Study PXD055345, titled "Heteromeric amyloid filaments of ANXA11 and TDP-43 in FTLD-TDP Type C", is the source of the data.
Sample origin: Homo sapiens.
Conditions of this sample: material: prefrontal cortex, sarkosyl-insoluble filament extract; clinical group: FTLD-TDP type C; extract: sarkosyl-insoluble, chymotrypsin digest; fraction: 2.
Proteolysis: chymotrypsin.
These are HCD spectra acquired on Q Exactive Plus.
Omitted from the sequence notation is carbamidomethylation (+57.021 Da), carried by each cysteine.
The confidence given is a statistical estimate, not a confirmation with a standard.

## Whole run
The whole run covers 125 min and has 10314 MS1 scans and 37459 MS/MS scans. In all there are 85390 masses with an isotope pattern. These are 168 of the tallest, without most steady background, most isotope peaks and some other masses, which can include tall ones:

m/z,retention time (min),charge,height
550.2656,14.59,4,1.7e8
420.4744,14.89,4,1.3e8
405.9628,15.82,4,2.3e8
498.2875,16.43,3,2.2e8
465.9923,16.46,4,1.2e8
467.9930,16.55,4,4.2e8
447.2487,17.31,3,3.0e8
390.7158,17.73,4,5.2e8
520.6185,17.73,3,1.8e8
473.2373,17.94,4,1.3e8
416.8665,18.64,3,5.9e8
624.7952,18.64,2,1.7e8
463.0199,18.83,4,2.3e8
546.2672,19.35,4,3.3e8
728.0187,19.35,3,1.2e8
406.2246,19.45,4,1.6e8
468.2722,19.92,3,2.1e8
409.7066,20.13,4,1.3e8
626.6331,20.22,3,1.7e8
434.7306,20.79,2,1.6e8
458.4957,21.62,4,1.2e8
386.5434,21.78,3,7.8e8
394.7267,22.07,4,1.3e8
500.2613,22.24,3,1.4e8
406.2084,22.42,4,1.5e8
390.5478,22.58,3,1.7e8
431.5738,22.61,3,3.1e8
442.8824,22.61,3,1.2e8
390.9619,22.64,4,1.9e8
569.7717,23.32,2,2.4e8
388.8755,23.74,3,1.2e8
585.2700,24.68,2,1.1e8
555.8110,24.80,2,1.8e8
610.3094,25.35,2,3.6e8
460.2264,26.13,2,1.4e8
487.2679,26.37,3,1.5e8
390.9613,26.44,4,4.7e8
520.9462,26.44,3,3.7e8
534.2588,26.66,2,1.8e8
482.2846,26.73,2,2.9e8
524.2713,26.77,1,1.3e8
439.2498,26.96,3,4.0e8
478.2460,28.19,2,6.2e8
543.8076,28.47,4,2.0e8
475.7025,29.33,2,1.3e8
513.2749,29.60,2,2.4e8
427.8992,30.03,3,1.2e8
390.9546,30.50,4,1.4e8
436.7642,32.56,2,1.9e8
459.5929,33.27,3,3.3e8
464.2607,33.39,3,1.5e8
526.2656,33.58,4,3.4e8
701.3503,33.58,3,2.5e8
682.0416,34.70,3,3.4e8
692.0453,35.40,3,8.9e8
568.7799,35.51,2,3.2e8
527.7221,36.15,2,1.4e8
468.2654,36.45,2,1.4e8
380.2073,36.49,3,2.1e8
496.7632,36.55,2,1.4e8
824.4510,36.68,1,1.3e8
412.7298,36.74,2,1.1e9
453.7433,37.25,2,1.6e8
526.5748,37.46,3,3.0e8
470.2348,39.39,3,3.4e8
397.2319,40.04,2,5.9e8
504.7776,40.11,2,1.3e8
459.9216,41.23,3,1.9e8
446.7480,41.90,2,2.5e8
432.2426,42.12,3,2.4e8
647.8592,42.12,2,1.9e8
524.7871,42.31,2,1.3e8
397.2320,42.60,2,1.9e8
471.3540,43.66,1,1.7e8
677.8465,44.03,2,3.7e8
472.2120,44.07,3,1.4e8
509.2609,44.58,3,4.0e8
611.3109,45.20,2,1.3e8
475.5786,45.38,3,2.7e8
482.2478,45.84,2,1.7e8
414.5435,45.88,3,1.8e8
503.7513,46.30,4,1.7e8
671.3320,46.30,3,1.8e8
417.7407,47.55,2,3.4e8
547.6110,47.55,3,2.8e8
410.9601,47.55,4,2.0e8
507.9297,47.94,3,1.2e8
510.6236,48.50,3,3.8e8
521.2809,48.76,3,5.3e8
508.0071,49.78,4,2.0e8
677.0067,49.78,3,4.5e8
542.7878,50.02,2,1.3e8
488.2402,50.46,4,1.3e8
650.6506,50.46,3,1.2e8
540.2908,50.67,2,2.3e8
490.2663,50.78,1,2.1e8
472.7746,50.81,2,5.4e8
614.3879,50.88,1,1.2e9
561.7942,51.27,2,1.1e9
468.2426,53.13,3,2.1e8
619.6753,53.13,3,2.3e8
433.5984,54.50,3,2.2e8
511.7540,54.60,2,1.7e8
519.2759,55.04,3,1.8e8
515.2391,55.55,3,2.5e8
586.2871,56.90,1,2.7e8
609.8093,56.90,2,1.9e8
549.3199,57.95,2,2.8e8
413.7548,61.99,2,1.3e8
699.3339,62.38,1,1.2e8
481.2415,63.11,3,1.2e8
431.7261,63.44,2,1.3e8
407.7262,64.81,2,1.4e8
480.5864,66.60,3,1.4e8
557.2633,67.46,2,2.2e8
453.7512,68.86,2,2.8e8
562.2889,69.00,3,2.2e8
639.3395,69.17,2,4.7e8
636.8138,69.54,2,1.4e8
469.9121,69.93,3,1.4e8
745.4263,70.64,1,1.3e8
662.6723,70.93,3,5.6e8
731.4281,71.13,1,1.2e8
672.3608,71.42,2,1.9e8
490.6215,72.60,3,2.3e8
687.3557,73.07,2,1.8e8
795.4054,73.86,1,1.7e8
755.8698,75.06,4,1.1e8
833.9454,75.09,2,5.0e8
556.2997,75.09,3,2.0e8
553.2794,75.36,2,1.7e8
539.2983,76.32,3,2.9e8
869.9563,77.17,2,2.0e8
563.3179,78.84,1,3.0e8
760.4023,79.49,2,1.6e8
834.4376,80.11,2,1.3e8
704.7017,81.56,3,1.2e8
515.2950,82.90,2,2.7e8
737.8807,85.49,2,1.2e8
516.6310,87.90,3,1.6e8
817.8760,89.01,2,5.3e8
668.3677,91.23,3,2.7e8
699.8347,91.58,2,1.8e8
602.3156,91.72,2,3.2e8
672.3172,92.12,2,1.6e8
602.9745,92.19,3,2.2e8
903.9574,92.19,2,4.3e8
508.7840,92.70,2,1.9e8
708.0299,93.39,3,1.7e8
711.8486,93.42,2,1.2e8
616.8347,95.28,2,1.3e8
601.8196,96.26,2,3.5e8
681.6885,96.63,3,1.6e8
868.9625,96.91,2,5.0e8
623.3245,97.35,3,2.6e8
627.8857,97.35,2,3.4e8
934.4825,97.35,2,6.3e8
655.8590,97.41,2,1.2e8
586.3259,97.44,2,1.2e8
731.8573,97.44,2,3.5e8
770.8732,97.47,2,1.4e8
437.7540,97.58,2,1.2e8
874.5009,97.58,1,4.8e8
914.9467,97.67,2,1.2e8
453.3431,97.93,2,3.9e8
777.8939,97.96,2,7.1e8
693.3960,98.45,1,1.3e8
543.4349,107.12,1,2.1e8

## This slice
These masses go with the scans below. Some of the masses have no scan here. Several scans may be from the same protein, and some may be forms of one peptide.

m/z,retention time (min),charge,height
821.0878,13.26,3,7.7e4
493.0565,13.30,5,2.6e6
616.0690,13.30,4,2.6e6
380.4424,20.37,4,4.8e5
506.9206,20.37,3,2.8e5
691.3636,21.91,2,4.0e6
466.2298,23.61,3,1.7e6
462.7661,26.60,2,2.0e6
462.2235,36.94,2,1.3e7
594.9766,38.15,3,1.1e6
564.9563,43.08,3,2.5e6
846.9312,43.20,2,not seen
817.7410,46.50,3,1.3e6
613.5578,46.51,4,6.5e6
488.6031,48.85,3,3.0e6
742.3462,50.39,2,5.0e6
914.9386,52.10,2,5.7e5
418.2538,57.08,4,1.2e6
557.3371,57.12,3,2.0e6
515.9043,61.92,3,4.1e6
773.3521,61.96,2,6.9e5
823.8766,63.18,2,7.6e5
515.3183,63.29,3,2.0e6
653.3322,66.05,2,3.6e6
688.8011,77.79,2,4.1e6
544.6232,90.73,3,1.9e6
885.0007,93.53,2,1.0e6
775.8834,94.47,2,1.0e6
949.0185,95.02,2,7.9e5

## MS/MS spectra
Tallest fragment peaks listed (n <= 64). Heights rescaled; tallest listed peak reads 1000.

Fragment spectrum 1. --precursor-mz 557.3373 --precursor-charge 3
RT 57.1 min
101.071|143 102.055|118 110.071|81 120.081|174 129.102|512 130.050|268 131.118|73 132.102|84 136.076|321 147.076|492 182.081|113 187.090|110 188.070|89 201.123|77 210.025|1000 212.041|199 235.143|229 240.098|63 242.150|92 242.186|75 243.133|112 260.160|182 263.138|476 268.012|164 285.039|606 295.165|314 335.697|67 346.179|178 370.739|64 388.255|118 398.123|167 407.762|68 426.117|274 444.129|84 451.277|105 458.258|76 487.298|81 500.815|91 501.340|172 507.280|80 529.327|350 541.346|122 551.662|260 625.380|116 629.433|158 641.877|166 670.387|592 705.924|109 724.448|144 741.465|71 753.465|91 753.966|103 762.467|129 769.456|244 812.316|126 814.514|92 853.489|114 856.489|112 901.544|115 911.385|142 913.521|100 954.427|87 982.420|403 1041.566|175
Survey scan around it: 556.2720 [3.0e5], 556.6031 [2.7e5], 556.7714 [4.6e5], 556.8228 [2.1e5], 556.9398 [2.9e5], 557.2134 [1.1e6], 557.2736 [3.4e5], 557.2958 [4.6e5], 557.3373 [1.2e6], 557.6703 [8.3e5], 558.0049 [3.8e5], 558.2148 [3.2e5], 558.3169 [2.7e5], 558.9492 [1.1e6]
Best hit: GTRIIEVSGQKIKLQ, probability 0.99
Peak annotations: 101.071 Imm-Q, 102.055 Imm-E, 130.050 y1-NH3, 147.076 y1, 242.150 y2-H2O, 243.133 y2-NH3, 260.160 y2, 335.697 b6²⁺, 370.739 y6-NH3²⁺, 388.255 y3, 407.762 y7²⁺, 451.277 y8²⁺, 500.815 y9²⁺, 501.340 y4, 541.346 b5, 551.662 precursor-NH3³⁺, 629.433 y5, 641.877 b12²⁺, 670.387 b6, 705.924 b13²⁺, 741.465 a7, 753.465 b14-H2O²⁺, 753.966 b14-H2O²⁺ 13C, 762.467 b14²⁺, 769.456 b7, 814.514 y7, 856.489 b8, 901.544 y8, 1041.566 b10

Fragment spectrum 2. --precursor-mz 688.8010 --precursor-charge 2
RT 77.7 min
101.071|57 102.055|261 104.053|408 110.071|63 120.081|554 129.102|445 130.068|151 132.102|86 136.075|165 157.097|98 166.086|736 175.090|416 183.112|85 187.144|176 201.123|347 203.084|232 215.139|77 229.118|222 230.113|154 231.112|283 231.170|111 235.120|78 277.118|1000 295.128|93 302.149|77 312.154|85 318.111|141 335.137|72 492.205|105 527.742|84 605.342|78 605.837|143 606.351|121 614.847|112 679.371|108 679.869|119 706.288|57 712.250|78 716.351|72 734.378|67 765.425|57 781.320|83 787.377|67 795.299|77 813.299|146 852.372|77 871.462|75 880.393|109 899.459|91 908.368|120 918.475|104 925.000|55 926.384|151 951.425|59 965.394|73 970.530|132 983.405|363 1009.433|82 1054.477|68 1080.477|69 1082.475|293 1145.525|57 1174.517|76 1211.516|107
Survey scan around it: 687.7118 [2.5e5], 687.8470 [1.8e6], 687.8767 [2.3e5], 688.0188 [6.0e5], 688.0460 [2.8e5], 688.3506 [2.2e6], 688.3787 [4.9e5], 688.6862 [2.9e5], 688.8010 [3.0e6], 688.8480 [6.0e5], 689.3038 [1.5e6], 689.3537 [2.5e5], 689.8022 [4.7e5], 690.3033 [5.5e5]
Best hit: MADCPHTIGVEF, probability 0.99
Peak annotations: 102.055 Imm-E, 104.053 Imm-M, 110.071 Imm-H, 120.081 Imm-F, 129.102 internal GV-CO, 157.097 internal GV, 166.086 y1, 175.090 a2, 187.144 internal TI-CO, 201.123 internal VE-CO, 203.084 b2, 215.139 internal TI, 229.118 internal VE, 235.120 internal PH, 277.118 y2-H2O, 295.128 y2, 318.111 b3, 492.205 b9²⁺, 605.342 internal PHTIGV, 712.250 b6, 813.299 b7, 899.459 y8, 908.368 b8-H2O, 926.384 b8, 965.394 b9-H2O, 983.405 b9, 1054.477 a10, 1082.475 b10, 1174.517 y10, 1211.516 b11

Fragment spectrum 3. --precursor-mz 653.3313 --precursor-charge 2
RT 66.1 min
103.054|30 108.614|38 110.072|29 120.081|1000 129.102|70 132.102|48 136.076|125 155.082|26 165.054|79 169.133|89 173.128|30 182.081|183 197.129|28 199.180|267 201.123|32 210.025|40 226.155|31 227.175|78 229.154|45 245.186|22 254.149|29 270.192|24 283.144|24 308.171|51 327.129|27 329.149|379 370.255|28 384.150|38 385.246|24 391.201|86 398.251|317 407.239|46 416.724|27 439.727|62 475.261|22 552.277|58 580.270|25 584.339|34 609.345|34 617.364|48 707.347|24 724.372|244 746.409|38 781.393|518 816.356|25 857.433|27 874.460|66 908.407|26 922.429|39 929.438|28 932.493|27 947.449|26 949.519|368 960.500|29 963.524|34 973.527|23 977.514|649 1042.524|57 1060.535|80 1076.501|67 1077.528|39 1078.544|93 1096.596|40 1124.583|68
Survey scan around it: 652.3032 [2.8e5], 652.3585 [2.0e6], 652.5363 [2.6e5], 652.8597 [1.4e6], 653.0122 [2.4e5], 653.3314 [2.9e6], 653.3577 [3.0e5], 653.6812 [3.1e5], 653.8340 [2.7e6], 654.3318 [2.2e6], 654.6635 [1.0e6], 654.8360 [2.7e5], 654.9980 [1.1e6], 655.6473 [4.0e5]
Best hit: RIQPNDGPVFY, probability 0.99
Peak annotations: 120.081 Imm-F, 136.076 Imm-Y, 155.082 internal GP, 169.133 internal PV-CO, 182.081 y1, 197.129 internal PV, 254.149 internal GPV, 270.192 b2, 327.129 internal PND, 329.149 y2, 370.255 a3, 384.150 internal PNDG, 391.201 b7²⁺, 398.251 b3, 439.727 b8²⁺, 580.270 internal PNDGPV, 609.345 b5, 707.347 b6-NH3, 724.372 b6, 781.393 b7, 908.407 y8, 949.519 a9, 977.514 b9, 1124.583 b10

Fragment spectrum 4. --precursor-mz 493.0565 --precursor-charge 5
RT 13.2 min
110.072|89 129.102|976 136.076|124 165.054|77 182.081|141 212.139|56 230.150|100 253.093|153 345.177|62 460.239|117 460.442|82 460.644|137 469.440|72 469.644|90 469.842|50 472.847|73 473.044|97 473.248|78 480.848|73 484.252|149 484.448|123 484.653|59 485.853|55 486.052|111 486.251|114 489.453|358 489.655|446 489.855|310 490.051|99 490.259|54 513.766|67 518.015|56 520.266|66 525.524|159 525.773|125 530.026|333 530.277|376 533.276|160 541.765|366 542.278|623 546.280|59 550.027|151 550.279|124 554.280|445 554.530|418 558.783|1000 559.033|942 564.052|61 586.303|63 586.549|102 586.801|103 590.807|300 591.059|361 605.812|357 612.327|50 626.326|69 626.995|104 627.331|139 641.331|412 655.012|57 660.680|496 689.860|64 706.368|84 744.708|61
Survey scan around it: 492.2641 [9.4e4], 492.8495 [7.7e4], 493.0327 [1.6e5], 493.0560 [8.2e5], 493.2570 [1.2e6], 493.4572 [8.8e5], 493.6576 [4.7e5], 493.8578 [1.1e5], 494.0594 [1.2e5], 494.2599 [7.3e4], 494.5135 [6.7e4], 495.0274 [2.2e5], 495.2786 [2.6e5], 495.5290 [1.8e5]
Best hit: TKDHTVRSTGPAKSRDGERTVY, probability 0.90
Peak annotations: 110.072 Imm-H, 136.076 Imm-Y, 182.081 y1, 212.139 b2-H2O, 230.150 b2, 345.177 b3, 460.239 y12³⁺, 472.847 y21⁵⁺, 473.044 y21⁵⁺ 13C, 473.248 y21⁵⁺ 13C2, 489.453 precursor-H2O⁵⁺, 489.655 precursor-NH3⁵⁺, 489.855 precursor-NH3⁵⁺ 13C, 490.051 precursor-NH3⁵⁺ 13C2, 513.766 b9²⁺, 533.276 b10-H2O²⁺, 541.765 y9²⁺, 542.278 b10²⁺, 590.807 b11²⁺, 605.812 y10²⁺, 626.326 b12²⁺, 626.995 y17³⁺, 627.331 y17³⁺ 13C, 641.331 y11²⁺, 660.680 y18³⁺, 689.860 y12²⁺, 706.368 y19³⁺, 744.708 y20³⁺

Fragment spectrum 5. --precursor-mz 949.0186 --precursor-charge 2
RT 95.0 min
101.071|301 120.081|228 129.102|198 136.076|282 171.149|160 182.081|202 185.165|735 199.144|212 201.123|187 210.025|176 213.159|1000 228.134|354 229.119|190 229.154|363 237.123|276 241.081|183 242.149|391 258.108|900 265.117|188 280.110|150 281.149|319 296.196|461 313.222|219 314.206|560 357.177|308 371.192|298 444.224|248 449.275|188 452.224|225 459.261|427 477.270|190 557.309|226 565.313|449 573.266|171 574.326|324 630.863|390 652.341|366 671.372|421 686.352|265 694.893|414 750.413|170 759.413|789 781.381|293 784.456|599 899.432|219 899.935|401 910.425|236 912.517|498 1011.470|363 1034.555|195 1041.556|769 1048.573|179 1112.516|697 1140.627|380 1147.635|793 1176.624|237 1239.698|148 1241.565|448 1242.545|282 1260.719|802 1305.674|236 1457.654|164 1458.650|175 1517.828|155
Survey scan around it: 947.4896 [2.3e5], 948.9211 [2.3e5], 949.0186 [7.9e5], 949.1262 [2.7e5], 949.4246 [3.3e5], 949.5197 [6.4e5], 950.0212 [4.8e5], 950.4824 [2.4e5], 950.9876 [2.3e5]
Best hit: IVTYPKSGTSLLQEVVY, probability 0.99
Peak annotations: 101.071 Imm-Q, 136.076 Imm-Y, 182.081 y1, 185.165 a2, 213.159 b2, 281.149 y2, 296.196 b3-H2O, 314.206 b3, 357.177 internal QEV, 371.192 internal LQE, 449.275 a4, 459.261 b4-H2O, 477.270 b4, 565.313 b11-H2O²⁺, 574.326 b5, 630.863 b12²⁺, 694.893 b13²⁺, 759.413 b14²⁺, 1034.555 b10, 1147.635 b11, 1260.719 b12, 1517.828 b14

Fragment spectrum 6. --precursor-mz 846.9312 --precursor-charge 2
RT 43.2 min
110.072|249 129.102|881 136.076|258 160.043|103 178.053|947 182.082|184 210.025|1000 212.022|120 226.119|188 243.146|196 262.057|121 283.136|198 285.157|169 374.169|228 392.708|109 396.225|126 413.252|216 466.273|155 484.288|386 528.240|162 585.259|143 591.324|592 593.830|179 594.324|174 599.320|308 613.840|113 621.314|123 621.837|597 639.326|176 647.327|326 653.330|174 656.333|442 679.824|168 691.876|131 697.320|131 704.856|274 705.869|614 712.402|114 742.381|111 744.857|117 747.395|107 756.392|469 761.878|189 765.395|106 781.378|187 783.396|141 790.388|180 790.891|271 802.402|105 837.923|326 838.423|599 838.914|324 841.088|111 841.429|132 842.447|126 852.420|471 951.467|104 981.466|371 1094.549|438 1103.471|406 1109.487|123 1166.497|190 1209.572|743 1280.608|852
Best hit: IGNKADLEAQRDVTY, probability 0.99
Peak annotations: 136.076 Imm-Y, 182.082 y1, 243.146 internal NK, 285.157 b3, 396.225 b4-NH3, 413.252 b4, 466.273 b5-H2O, 484.288 b5, 599.320 b6, 647.327 b12-H2O²⁺, 653.330 y5, 656.333 b12²⁺, 704.856 y12²⁺, 705.869 b13²⁺, 712.402 b7, 747.395 b14-H2O²⁺, 756.392 b14²⁺, 761.878 y13²⁺, 781.378 y6, 790.388 y14²⁺, 790.891 y14²⁺ 13C, 837.923 precursor-H2O²⁺, 838.423 precursor-NH3²⁺, 841.429 b8, 852.420 y7, 981.466 y8, 1094.549 y9, 1209.572 y10, 1280.608 y11

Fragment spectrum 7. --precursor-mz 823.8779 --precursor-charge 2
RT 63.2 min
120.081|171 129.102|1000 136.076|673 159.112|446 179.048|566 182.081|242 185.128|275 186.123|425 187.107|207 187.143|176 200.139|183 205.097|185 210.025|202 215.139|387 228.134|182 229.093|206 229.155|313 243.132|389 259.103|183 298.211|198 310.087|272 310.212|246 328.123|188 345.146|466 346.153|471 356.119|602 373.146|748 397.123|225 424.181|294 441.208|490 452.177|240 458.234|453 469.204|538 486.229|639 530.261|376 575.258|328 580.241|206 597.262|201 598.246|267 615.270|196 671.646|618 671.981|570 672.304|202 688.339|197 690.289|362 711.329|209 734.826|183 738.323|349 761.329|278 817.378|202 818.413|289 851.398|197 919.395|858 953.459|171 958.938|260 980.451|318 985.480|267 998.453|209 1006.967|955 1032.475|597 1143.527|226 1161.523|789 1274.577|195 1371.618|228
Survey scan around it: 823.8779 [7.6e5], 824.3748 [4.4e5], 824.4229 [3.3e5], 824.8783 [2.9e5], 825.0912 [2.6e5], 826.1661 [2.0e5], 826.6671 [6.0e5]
Best hit: SGNNIELGTACGKYY, probability 0.99
Peak annotations: 136.076 Imm-Y, 182.081 y1, 259.103 b3, 345.146 y2, 346.153 internal CGK, 356.119 b4-NH3, 373.146 b4, 458.234 a5, 469.204 b5-NH3, 486.229 b5, 530.261 y4, 597.262 b6-H2O, 598.246 b6-NH3, 615.270 b6, 690.289 y5, 711.329 b7-NH3, 761.329 y6, 919.395 y8, 1032.475 y9, 1143.527 y10-H2O, 1161.523 y10, 1371.618 y12-NH3

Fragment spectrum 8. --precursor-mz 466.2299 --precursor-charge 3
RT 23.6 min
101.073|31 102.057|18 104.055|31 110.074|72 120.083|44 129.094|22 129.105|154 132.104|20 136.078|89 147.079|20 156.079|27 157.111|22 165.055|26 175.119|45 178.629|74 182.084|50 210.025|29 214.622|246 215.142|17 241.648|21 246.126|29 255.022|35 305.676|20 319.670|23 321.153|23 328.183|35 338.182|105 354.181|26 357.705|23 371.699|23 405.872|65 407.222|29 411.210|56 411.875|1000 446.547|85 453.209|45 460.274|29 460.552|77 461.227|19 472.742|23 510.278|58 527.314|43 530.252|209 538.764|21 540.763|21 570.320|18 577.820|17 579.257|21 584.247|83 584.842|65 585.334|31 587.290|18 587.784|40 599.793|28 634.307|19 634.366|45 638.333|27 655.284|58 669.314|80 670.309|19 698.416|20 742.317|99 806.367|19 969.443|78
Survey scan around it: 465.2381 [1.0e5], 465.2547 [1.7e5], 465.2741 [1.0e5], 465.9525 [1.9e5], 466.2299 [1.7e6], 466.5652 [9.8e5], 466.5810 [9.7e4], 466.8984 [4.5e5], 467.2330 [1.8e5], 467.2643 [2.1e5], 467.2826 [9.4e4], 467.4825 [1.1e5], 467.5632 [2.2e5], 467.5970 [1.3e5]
Best hit: RRDVQSAMDRY, probability 0.99
Peak annotations: 104.055 Imm-M, 136.078 Imm-Y, 157.111 b2²⁺, 182.084 y1, 214.622 b3²⁺, 319.670 b5-NH3²⁺, 321.153 y2-NH3, 328.183 b5²⁺, 338.182 y2, 371.699 b6²⁺, 407.222 b7²⁺, 411.210 b3-NH3, 453.209 y3, 460.552 precursor-NH3³⁺, 472.742 b8²⁺, 510.278 b4-NH3, 527.314 b4, 530.252 b9²⁺, 584.247 y4, 599.793 b10-NH3²⁺, 638.333 b5-NH3, 655.284 y5, 742.317 y6, 969.443 y8

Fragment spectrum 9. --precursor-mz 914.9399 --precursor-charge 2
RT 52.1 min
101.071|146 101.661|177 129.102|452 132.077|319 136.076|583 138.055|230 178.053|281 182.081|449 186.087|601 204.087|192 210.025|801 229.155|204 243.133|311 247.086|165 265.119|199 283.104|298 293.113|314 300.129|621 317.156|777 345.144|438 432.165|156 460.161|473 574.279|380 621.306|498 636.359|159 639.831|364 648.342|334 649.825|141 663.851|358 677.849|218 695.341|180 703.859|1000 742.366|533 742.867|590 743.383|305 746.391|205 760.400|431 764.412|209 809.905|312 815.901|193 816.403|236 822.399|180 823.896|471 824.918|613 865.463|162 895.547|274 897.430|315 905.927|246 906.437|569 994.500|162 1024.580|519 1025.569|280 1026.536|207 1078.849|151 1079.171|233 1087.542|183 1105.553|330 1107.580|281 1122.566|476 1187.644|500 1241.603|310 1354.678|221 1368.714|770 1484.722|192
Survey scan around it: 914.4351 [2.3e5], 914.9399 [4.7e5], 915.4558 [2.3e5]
Best hit: ANNCPALRKSEIEYY picked at isotope +1, probability 0.99
Peak annotations: 136.076 Imm-Y, 182.081 y1, 186.087 b2, 283.104 b3-NH3, 300.129 b3, 345.144 y2, 432.165 a4, 460.161 b4, 621.306 b11²⁺, 677.849 b12²⁺, 742.366 b13²⁺, 742.867 b13²⁺ 13C, 823.896 b14²⁺, 897.430 b8, 905.927 precursor-NH3²⁺, 906.437 precursor-NH3²⁺ 13C, 1087.542 y8, 1241.603 b11, 1354.678 b12, 1368.714 y11

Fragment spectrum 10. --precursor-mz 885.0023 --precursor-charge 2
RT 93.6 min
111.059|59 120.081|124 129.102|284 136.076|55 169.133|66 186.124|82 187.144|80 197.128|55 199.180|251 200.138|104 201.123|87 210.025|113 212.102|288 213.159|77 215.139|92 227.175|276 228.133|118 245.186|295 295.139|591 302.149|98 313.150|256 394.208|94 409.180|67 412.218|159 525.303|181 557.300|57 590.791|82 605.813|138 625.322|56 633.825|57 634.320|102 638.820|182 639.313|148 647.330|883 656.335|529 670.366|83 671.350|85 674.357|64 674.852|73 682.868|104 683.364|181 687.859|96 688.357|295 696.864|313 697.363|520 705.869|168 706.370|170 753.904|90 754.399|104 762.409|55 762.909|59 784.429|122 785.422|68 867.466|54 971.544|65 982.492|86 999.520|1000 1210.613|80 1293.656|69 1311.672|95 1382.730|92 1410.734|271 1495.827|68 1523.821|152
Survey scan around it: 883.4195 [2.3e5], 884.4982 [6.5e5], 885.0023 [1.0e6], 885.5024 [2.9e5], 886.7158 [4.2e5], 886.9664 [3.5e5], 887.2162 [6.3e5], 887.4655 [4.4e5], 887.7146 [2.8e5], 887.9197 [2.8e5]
Best hit: LTDARNLTNPNTVIIL picked at isotope +1, probability 0.99
Peak annotations: 187.144 a2, 197.128 b2-H2O, 200.138 internal NL-CO, 201.123 internal TV, 212.102 internal NP, 213.159 internal VI, 215.139 b2, 227.175 y2-H2O, 228.133 internal NL, 245.186 y2, 295.139 internal TNP-H2O, 313.150 internal TNP, 412.218 internal PNTV, 525.303 internal PNTVI, 557.300 b5, 605.813 b11²⁺, 647.330 b12-H2O²⁺, 656.335 b12²⁺, 671.350 b6, 696.864 b13-H2O²⁺, 697.363 b13-NH3²⁺, 705.869 b13²⁺, 706.370 b13²⁺ 13C, 753.904 b14-NH3²⁺, 754.399 b14-NH3²⁺ 13C, 762.409 b14²⁺, 762.909 b14²⁺ 13C, 784.429 b7, 867.466 b8-H2O, 982.492 b9-NH3, 999.520 b9, 1210.613 b11, 1293.656 b12-H2O, 1311.672 b12, 1382.730 a13, 1410.734 b13, 1495.827 a14, 1523.821 b14

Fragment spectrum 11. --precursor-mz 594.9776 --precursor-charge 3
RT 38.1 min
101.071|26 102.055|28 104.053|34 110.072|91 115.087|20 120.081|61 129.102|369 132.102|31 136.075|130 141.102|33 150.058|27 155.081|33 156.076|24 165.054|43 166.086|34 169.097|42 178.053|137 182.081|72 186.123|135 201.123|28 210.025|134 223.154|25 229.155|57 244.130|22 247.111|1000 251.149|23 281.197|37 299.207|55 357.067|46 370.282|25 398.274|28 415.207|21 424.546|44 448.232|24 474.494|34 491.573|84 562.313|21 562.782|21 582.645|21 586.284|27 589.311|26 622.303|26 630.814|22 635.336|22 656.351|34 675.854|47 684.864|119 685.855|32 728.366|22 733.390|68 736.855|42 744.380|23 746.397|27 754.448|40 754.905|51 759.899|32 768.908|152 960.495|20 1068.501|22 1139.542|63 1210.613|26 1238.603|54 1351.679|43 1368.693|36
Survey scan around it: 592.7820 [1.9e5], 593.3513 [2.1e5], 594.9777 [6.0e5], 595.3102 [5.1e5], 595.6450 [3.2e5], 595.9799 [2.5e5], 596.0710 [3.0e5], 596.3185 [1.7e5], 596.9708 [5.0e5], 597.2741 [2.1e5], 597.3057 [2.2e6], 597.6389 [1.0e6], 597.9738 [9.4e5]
Best hit: GKIVAERPGTNSTGPAPM, probability 0.99
Peak annotations: 102.055 Imm-E, 104.053 Imm-M, 141.102 b3-H2O²⁺, 150.058 y1, 155.081 internal PG, 169.097 b2-NH3, 186.123 b2, 247.111 y2, 281.197 b3-H2O, 299.207 b3, 370.282 a4, 398.274 b4, 562.313 b11²⁺, 656.351 b13²⁺, 675.854 b14-H2O²⁺, 684.864 b14²⁺, 733.390 b15²⁺, 754.448 b7, 759.899 b16-H2O²⁺, 768.908 b16²⁺

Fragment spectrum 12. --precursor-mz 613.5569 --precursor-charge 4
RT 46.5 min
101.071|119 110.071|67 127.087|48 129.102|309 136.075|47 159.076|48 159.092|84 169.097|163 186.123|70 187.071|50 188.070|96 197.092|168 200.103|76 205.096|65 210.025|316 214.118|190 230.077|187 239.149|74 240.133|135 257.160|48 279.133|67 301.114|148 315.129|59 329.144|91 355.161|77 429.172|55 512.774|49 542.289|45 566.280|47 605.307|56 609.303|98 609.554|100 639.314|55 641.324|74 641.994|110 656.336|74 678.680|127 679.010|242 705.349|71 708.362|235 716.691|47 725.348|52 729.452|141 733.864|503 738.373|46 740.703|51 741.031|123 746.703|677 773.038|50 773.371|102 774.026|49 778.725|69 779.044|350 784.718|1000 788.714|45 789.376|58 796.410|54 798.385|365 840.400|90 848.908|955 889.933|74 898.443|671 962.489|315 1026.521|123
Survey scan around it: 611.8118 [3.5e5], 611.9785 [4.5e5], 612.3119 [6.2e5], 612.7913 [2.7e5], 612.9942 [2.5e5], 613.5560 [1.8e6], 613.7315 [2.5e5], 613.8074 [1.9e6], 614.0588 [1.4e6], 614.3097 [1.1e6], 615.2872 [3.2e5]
Best hit: VNDAQKVTEGQQERLERQHW, probability 0.99
Peak annotations: 101.071 Imm-Q, 110.071 Imm-H, 159.076 internal DA-CO, 159.092 Imm-W, 186.123 a2, 187.071 internal DA, 197.092 b2-NH3, 200.103 internal AQ, 205.096 y1, 214.118 b2, 230.077 internal ND, 257.160 internal QK, 301.114 internal NDA, 315.129 internal DAQ, 329.144 b3, 429.172 internal NDAQ, 512.774 y7²⁺, 566.280 y13³⁺, 609.303 b16³⁺, 639.314 b6-NH3, 641.324 y9²⁺, 641.994 y15³⁺, 656.336 b6, 705.349 y10²⁺, 708.362 y17³⁺, 725.348 y11-NH3²⁺, 733.864 y11²⁺, 738.373 b7-NH3, 746.703 y18³⁺, 784.718 y19³⁺, 789.376 y12-H2O²⁺, 798.385 y12²⁺, 840.400 y13-NH3²⁺, 848.908 y13²⁺, 889.933 y14-NH3²⁺, 898.443 y14²⁺, 962.489 y15²⁺, 1026.521 y16²⁺

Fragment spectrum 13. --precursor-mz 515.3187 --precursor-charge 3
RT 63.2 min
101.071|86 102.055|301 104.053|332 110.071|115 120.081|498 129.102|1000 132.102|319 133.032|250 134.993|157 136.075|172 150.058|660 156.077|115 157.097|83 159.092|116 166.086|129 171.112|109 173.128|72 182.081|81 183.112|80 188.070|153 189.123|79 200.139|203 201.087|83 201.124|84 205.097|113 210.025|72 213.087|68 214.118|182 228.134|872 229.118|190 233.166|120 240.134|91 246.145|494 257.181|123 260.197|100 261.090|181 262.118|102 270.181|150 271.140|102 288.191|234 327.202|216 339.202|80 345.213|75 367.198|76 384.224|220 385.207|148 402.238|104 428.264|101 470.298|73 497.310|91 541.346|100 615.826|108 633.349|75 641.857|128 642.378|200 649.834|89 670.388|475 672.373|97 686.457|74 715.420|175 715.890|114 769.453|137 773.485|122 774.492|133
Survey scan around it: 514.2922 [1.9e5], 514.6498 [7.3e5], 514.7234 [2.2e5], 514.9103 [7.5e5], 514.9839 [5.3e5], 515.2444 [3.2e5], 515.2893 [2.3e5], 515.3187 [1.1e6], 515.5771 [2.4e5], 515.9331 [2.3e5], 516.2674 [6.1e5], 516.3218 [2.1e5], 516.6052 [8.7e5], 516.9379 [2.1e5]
Best hit: GTRIIEVSGQKIKL picked at isotope +2, probability 0.90
Peak annotations: 101.071 Imm-Q, 102.055 Imm-E, 132.102 y1, 260.197 y2, 428.264 b4, 541.346 b5, 670.388 b6, 686.457 y6, 769.453 b7, 773.485 y7, 774.492 y7 13C

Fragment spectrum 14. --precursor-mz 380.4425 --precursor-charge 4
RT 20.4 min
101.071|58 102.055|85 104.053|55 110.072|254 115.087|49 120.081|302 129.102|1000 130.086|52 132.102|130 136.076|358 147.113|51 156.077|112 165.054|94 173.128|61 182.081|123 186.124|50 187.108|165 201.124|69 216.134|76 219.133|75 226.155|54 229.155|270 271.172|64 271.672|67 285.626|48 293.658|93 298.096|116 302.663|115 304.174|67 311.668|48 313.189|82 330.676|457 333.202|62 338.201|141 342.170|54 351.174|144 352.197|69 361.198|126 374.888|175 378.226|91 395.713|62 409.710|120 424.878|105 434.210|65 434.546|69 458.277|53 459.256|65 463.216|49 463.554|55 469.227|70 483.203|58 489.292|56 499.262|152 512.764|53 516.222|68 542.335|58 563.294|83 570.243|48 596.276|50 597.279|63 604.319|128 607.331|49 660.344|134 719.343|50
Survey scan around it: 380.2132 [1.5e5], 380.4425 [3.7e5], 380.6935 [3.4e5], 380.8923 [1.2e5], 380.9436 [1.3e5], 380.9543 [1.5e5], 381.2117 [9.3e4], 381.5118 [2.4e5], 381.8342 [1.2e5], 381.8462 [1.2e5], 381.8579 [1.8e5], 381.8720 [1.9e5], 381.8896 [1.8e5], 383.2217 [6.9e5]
Best hit: RFGKDVDGKCHSL, probability 0.99
Peak annotations: 110.072 Imm-H, 120.081 Imm-F, 132.102 y1, 201.124 y2-H2O, 219.133 y2, 293.658 b5-H2O²⁺, 302.663 b5²⁺, 304.174 b2, 333.202 a3, 342.170 y6-H2O²⁺, 351.174 y6²⁺, 352.197 b6²⁺, 361.198 b3, 409.710 b7²⁺, 434.210 b11³⁺, 434.546 b11³⁺ 13C, 463.216 b12³⁺, 463.554 b12³⁺ 13C, 489.292 b4, 516.222 y4, 604.319 b5

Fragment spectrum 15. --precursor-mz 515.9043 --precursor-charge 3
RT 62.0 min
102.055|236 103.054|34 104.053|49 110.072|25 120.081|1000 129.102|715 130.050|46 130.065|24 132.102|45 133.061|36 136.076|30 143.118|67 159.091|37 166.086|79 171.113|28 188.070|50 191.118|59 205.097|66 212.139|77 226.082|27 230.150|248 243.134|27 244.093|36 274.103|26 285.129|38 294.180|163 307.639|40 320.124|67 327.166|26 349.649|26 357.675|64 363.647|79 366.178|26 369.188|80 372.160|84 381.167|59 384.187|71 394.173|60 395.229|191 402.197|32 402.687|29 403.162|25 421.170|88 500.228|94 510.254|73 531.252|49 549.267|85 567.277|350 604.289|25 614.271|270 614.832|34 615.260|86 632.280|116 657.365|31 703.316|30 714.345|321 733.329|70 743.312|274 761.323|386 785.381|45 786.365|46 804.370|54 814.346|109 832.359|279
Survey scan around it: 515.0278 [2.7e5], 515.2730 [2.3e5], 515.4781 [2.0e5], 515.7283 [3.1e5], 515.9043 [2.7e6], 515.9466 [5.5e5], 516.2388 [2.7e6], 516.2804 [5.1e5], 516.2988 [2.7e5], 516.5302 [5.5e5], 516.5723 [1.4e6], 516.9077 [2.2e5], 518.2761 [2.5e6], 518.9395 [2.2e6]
Best hit: ETRMNEAFGDTKF, probability 0.99
Peak annotations: 102.055 a1, 104.053 Imm-M, 120.081 Imm-F, 166.086 y1, 205.097 internal FG, 212.139 internal TK-H2O, 226.082 internal NE-H2O, 230.150 internal TK, 244.093 internal NE, 274.103 internal GDT, 294.180 y2, 307.639 b5-H2O²⁺, 320.124 internal FGD, 357.675 y6²⁺, 369.188 b3-H2O, 372.160 b6-H2O²⁺, 381.167 b6²⁺, 384.187 y7-H2O²⁺, 395.229 y3, 402.197 internal GDTK, 421.170 internal FGDT, 500.228 b4-H2O, 510.254 y4, 549.267 y5-H2O, 567.277 y5, 604.289 a5, 614.271 b5-H2O, 615.260 b5-NH3, 632.280 b5, 714.345 y6, 733.329 a6, 743.312 b6-H2O, 761.323 b6, 785.381 y7, 804.370 a7, 814.346 b7-H2O, 832.359 b7

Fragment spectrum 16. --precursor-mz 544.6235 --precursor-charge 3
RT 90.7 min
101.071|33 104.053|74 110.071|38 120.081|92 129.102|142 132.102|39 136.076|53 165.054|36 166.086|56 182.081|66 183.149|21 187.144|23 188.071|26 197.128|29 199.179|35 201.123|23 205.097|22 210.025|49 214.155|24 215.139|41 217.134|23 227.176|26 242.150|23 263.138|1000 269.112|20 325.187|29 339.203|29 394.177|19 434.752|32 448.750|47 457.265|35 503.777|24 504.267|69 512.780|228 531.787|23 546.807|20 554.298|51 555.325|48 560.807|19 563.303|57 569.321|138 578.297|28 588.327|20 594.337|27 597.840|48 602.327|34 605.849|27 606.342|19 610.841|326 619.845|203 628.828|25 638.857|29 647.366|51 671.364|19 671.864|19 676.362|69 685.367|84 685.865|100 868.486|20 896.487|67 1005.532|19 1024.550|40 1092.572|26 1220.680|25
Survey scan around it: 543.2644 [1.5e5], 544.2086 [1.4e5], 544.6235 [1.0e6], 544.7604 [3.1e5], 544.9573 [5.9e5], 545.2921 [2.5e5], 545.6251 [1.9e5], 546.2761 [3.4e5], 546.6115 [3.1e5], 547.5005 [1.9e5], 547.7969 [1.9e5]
Best hit: KSGERQPIQITMPF, probability 0.90
Peak annotations: 101.071 Imm-Q, 104.053 Imm-M, 120.081 Imm-F, 166.086 y1, 187.144 internal IT-CO, 197.128 internal IT-H2O, 214.155 internal IQ-CO, 215.139 internal IT, 242.150 internal IQ, 263.138 y2, 339.203 internal QPI, 394.177 y3, 448.750 b8²⁺, 503.777 b9-H2O²⁺, 504.267 b9-NH3²⁺, 512.780 b9²⁺, 560.807 b10-NH3²⁺, 569.321 b10²⁺, 610.841 b11-H2O²⁺, 619.845 b11²⁺, 676.362 b12-H2O²⁺, 685.367 b12²⁺, 685.865 b12²⁺ 13C, 896.487 b8, 1024.550 b9, 1220.680 b11-H2O

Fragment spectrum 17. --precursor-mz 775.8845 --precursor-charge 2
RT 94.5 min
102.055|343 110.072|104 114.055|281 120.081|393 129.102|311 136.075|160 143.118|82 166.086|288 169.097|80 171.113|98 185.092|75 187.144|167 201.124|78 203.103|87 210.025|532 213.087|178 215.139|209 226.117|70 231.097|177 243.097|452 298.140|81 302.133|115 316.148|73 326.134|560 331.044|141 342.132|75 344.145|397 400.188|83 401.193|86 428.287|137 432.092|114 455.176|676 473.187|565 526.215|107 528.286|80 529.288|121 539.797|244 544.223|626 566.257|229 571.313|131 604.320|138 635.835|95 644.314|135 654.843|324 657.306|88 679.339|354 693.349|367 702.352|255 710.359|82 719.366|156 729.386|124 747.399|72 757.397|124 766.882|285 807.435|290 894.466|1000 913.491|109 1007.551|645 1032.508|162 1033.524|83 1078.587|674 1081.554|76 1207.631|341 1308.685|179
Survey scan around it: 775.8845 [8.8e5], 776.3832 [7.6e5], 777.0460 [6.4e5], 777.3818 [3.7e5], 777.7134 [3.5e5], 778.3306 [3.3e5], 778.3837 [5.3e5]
Best hit: [Acetyl]-AETEALSKLREDF, probability 0.99
Peak annotations: 102.055 Imm-E, 114.055 b1, 120.081 Imm-F, 166.086 y1, 201.124 internal LS, 203.103 internal ET-CO, 213.087 internal ET-H2O, 231.097 internal ET, 243.097 b2, 302.133 internal TEA, 316.148 a3, 326.134 b3-H2O, 344.145 b3, 455.176 b4-H2O, 473.187 b4, 526.215 b5-H2O, 539.797 y9²⁺, 544.223 b5, 566.257 y4, 571.313 b10²⁺, 604.320 y10²⁺, 635.835 b11²⁺, 654.843 y11²⁺, 657.306 b6, 679.339 y5, 693.349 b12²⁺, 710.359 y12-H2O²⁺, 719.366 y12²⁺, 766.882 precursor-H2O²⁺, 807.435 y6, 894.466 y7, 1007.551 y8, 1078.587 y9, 1207.631 y10, 1308.685 y11

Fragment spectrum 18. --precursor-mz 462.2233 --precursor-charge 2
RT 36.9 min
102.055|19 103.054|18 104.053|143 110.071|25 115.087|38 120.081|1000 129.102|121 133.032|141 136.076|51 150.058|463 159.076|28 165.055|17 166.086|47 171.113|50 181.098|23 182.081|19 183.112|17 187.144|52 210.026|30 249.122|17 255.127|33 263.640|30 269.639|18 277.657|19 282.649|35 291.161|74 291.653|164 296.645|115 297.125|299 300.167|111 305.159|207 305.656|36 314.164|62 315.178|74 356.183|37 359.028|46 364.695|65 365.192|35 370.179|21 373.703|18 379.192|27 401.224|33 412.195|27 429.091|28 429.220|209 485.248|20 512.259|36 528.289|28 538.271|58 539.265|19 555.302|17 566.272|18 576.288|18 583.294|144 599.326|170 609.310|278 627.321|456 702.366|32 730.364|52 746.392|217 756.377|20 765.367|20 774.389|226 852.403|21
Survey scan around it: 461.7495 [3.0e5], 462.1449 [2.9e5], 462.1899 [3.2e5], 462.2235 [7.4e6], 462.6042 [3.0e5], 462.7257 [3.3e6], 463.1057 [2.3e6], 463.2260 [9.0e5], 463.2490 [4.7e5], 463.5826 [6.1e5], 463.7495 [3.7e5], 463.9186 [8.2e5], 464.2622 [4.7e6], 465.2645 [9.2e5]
Best hit: ASRNPTFM, probability 0.90
Peak annotations: 104.053 Imm-M, 120.081 Imm-F, 150.058 y1, 159.076 b2, 249.122 internal TF, 255.127 b5-NH3²⁺, 263.640 b5²⁺, 297.125 y2, 305.159 b6-H2O²⁺, 314.164 b6²⁺, 315.178 b3, 401.224 a4, 412.195 b4-NH3, 429.220 b4, 599.326 a6, 609.310 b6-H2O, 627.321 b6, 746.392 a7, 756.377 b7-H2O, 765.367 y6, 774.389 b7, 852.403 y7

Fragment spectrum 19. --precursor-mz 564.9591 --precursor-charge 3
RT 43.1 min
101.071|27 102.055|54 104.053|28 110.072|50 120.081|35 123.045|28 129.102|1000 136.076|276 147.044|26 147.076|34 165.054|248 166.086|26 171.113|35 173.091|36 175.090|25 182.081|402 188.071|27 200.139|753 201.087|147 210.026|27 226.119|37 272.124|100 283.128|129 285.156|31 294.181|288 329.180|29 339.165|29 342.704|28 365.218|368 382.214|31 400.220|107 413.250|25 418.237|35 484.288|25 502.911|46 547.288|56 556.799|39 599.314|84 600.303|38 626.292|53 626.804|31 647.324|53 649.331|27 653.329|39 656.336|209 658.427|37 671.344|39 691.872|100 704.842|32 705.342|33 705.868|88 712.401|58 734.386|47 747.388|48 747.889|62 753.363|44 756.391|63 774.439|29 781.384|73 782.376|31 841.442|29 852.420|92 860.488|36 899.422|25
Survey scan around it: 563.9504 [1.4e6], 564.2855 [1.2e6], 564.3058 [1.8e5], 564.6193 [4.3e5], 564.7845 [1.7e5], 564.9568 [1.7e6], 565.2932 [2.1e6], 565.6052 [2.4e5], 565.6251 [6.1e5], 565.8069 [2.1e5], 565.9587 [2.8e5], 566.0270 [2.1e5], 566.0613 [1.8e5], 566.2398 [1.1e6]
Same neutral mass as scan 6, at another charge and at about the same time. Recurring here: that scan's b8, b12²⁺, b13²⁺, b14²⁺, y1, y5, y6 and y7.
Best hit: IGNKADLEAQRDVTY, probability 0.90
Peak annotations: 101.071 Imm-Q, 102.055 Imm-E, 136.076 Imm-Y, 171.113 b2, 182.081 y1, 283.128 y2, 285.156 b3, 413.250 b4, 484.288 b5, 599.314 b6, 647.324 b12-H2O²⁺, 653.329 y5, 656.336 b12²⁺, 705.868 b13²⁺, 712.401 b7, 747.388 b14-H2O²⁺, 747.889 b14-H2O²⁺ 13C, 753.363 y13-NH3²⁺, 756.391 b14²⁺, 781.384 y6, 841.442 b8, 852.420 y7

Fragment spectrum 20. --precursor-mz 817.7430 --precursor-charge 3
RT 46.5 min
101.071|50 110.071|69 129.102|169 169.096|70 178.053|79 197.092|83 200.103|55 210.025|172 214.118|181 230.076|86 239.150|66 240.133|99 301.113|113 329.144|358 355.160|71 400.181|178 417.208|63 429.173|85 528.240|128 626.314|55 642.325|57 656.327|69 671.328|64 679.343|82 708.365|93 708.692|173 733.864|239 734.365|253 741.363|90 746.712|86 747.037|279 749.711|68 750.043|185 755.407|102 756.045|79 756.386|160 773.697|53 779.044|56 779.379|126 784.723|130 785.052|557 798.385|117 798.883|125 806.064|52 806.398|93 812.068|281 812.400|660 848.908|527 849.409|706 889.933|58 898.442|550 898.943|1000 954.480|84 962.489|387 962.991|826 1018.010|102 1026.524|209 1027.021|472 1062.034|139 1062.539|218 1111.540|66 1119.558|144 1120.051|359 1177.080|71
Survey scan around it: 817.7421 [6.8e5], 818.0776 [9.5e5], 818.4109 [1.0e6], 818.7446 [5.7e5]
Same neutral mass as scan 12, in a different charge state and at about the same time. The peaks in common include scan 12's b3, y11²⁺, y12²⁺, y13²⁺, y14²⁺, y15²⁺, y16²⁺ and y17³⁺.
Best hit: VNDAQKVTEGQQERLERQHW, probability 0.90
Peak annotations: 101.071 Imm-Q, 110.071 Imm-H, 197.092 b2-NH3, 214.118 b2, 301.113 internal NDA, 329.144 b3, 400.181 b4, 429.173 internal NDAQ, 528.240 b5, 626.314 y4, 708.365 y17³⁺, 733.864 y11²⁺, 734.365 y11²⁺ 13C, 755.407 b7, 798.385 y12²⁺, 798.883 y12²⁺ 13C, 812.068 precursor-NH3³⁺, 812.400 precursor-NH3³⁺ 13C, 848.908 y13²⁺, 849.409 y13²⁺ 13C, 889.933 y14-NH3²⁺, 898.442 y14²⁺, 898.943 y14²⁺ 13C, 962.489 y15²⁺, 962.991 y15²⁺ 13C, 1018.010 y16-NH3²⁺, 1026.524 y16²⁺, 1027.021 y16²⁺ 13C, 1062.034 y17²⁺, 1062.539 y17²⁺ 13C, 1119.558 y18²⁺, 1120.051 y18²⁺ 13C

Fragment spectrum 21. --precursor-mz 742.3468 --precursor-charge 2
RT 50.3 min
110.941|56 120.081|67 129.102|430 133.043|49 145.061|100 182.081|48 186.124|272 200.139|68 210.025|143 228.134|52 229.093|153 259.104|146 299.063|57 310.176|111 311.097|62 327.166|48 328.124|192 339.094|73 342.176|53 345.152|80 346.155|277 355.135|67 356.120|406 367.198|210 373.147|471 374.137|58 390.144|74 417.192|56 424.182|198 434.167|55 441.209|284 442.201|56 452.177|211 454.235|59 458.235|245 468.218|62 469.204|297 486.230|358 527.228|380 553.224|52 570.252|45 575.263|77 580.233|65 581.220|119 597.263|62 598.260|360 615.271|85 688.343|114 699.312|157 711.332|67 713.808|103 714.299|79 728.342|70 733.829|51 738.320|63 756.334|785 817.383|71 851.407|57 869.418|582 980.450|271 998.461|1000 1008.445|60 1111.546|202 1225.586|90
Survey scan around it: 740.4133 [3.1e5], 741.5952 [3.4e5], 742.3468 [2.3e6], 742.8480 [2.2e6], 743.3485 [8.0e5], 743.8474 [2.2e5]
Relative to scan 7, the neutral mass is about 163.06 Da lighter. The peaks in common include scan 7's b3, b4, b5, b6 and y1. Shifted by that mass: that scan's y4 to 367.198 (y3 here), y5 to 527.228 (y4 here), y6 to 598.260 (y5 here), y8 to 756.334 (y7 here), y9 to 869.418 (y8 here).
Best hit: SGNNIELGTACGKY, probability 0.99
Peak annotations: 133.043 Imm-C(cam), 145.061 b2, 182.081 y1, 186.124 internal GK, 200.139 internal NI-CO, 228.134 internal NI, 229.093 internal NN, 259.104 b3, 310.176 y2, 342.176 internal NNI, 345.152 a4, 346.155 internal CGK, 355.135 b4-H2O, 356.120 b4-NH3, 367.198 y3, 373.147 b4, 390.144 internal GTAC, 417.192 internal ACGK, 458.235 a5, 468.218 b5-H2O, 469.204 b5-NH3, 486.230 b5, 527.228 y4, 597.263 b6-H2O, 598.260 y5, 615.271 b6, 699.312 y6, 711.332 b7-NH3, 733.829 precursor-NH3²⁺, 738.320 y7-H2O, 756.334 y7, 851.407 y8-H2O, 869.418 y8, 980.450 y9-H2O, 998.461 y9, 1111.546 y10, 1225.586 y11

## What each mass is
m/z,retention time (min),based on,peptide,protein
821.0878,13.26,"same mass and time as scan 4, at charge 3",TKDHTVRSTGPAKSRDGERTVY,TRIM28
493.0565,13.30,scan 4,TKDHTVRSTGPAKSRDGERTVY,TRIM28
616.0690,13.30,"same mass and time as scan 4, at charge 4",TKDHTVRSTGPAKSRDGERTVY,TRIM28
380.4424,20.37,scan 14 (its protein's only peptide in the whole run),RFGKDVDGKCHSL,ERCC2 (rests on one peptide)
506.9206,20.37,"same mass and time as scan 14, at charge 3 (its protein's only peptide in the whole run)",RFGKDVDGKCHSL,ERCC2 (rests on one peptide)
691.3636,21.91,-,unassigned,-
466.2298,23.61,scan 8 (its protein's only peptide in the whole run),RRDVQSAMDRY,UBR3 (rests on one peptide)
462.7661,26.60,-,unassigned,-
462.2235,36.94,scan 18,ASRNPTFM,-
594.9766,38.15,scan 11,GKIVAERPGTNSTGPAPM,TRIM28
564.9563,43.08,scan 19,IGNKADLEAQRDVTY,RAB14
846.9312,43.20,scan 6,IGNKADLEAQRDVTY,RAB14
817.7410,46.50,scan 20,VNDAQKVTEGQQERLERQHW,TRIM28
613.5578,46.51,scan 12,VNDAQKVTEGQQERLERQHW,TRIM28
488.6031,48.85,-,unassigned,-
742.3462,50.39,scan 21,SGNNIELGTACGKY,RPL30
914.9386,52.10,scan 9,ANNCPALRKSEIEYY picked at isotope +1,RPL30
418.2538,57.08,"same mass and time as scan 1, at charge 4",GTRIIEVSGQKIKLQ,RAB14
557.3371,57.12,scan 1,GTRIIEVSGQKIKLQ,RAB14
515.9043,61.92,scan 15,ETRMNEAFGDTKF,TRIM28
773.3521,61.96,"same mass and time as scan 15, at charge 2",ETRMNEAFGDTKF,TRIM28
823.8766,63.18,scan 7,SGNNIELGTACGKYY,RPL30
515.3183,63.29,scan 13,GTRIIEVSGQKIKL picked at isotope +2,RAB14
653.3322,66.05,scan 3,RIQPNDGPVFY,CNRIP1
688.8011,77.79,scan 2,MADCPHTIGVEF,RAB14
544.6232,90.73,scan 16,KSGERQPIQITMPF,CNRIP1
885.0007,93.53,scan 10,LTDARNLTNPNTVIIL picked at isotope +1,RAB14
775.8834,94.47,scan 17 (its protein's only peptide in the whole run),[Acetyl]-AETEALSKLREDF,HTATIP2 (rests on one peptide)
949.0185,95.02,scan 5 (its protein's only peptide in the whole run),IVTYPKSGTSLLQEVVY,SULT4A1 (rests on one peptide)

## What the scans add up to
- Scans 1, 2, 6, 10, 13 and 19: 5 peptides of Ras-related protein Rab-14 (RAB14, P61106). These scans cover residues 37-63 and 106-136 of its 215 residues.
- Scans 3 and 16: 2 peptides of CB1 cannabinoid receptor-interacting protein 1 (CNRIP1, Q96F85). These scans cover residues 15-25 and 98-111 of its 164 residues.
- Scans 4, 11, 12, 15 and 20: 4 peptides of Transcription intermediary factor 1-beta (TRIM28, Q13263). These scans cover residues 187-208, 314-333, 406-423 and 793-805 of its 835 residues.
- Scans 7, 9 and 21: 3 peptides of Large ribosomal subunit protein eL30 (RPL30, P62888). These scans cover residues 49-63 and 75-89 of its 115 residues.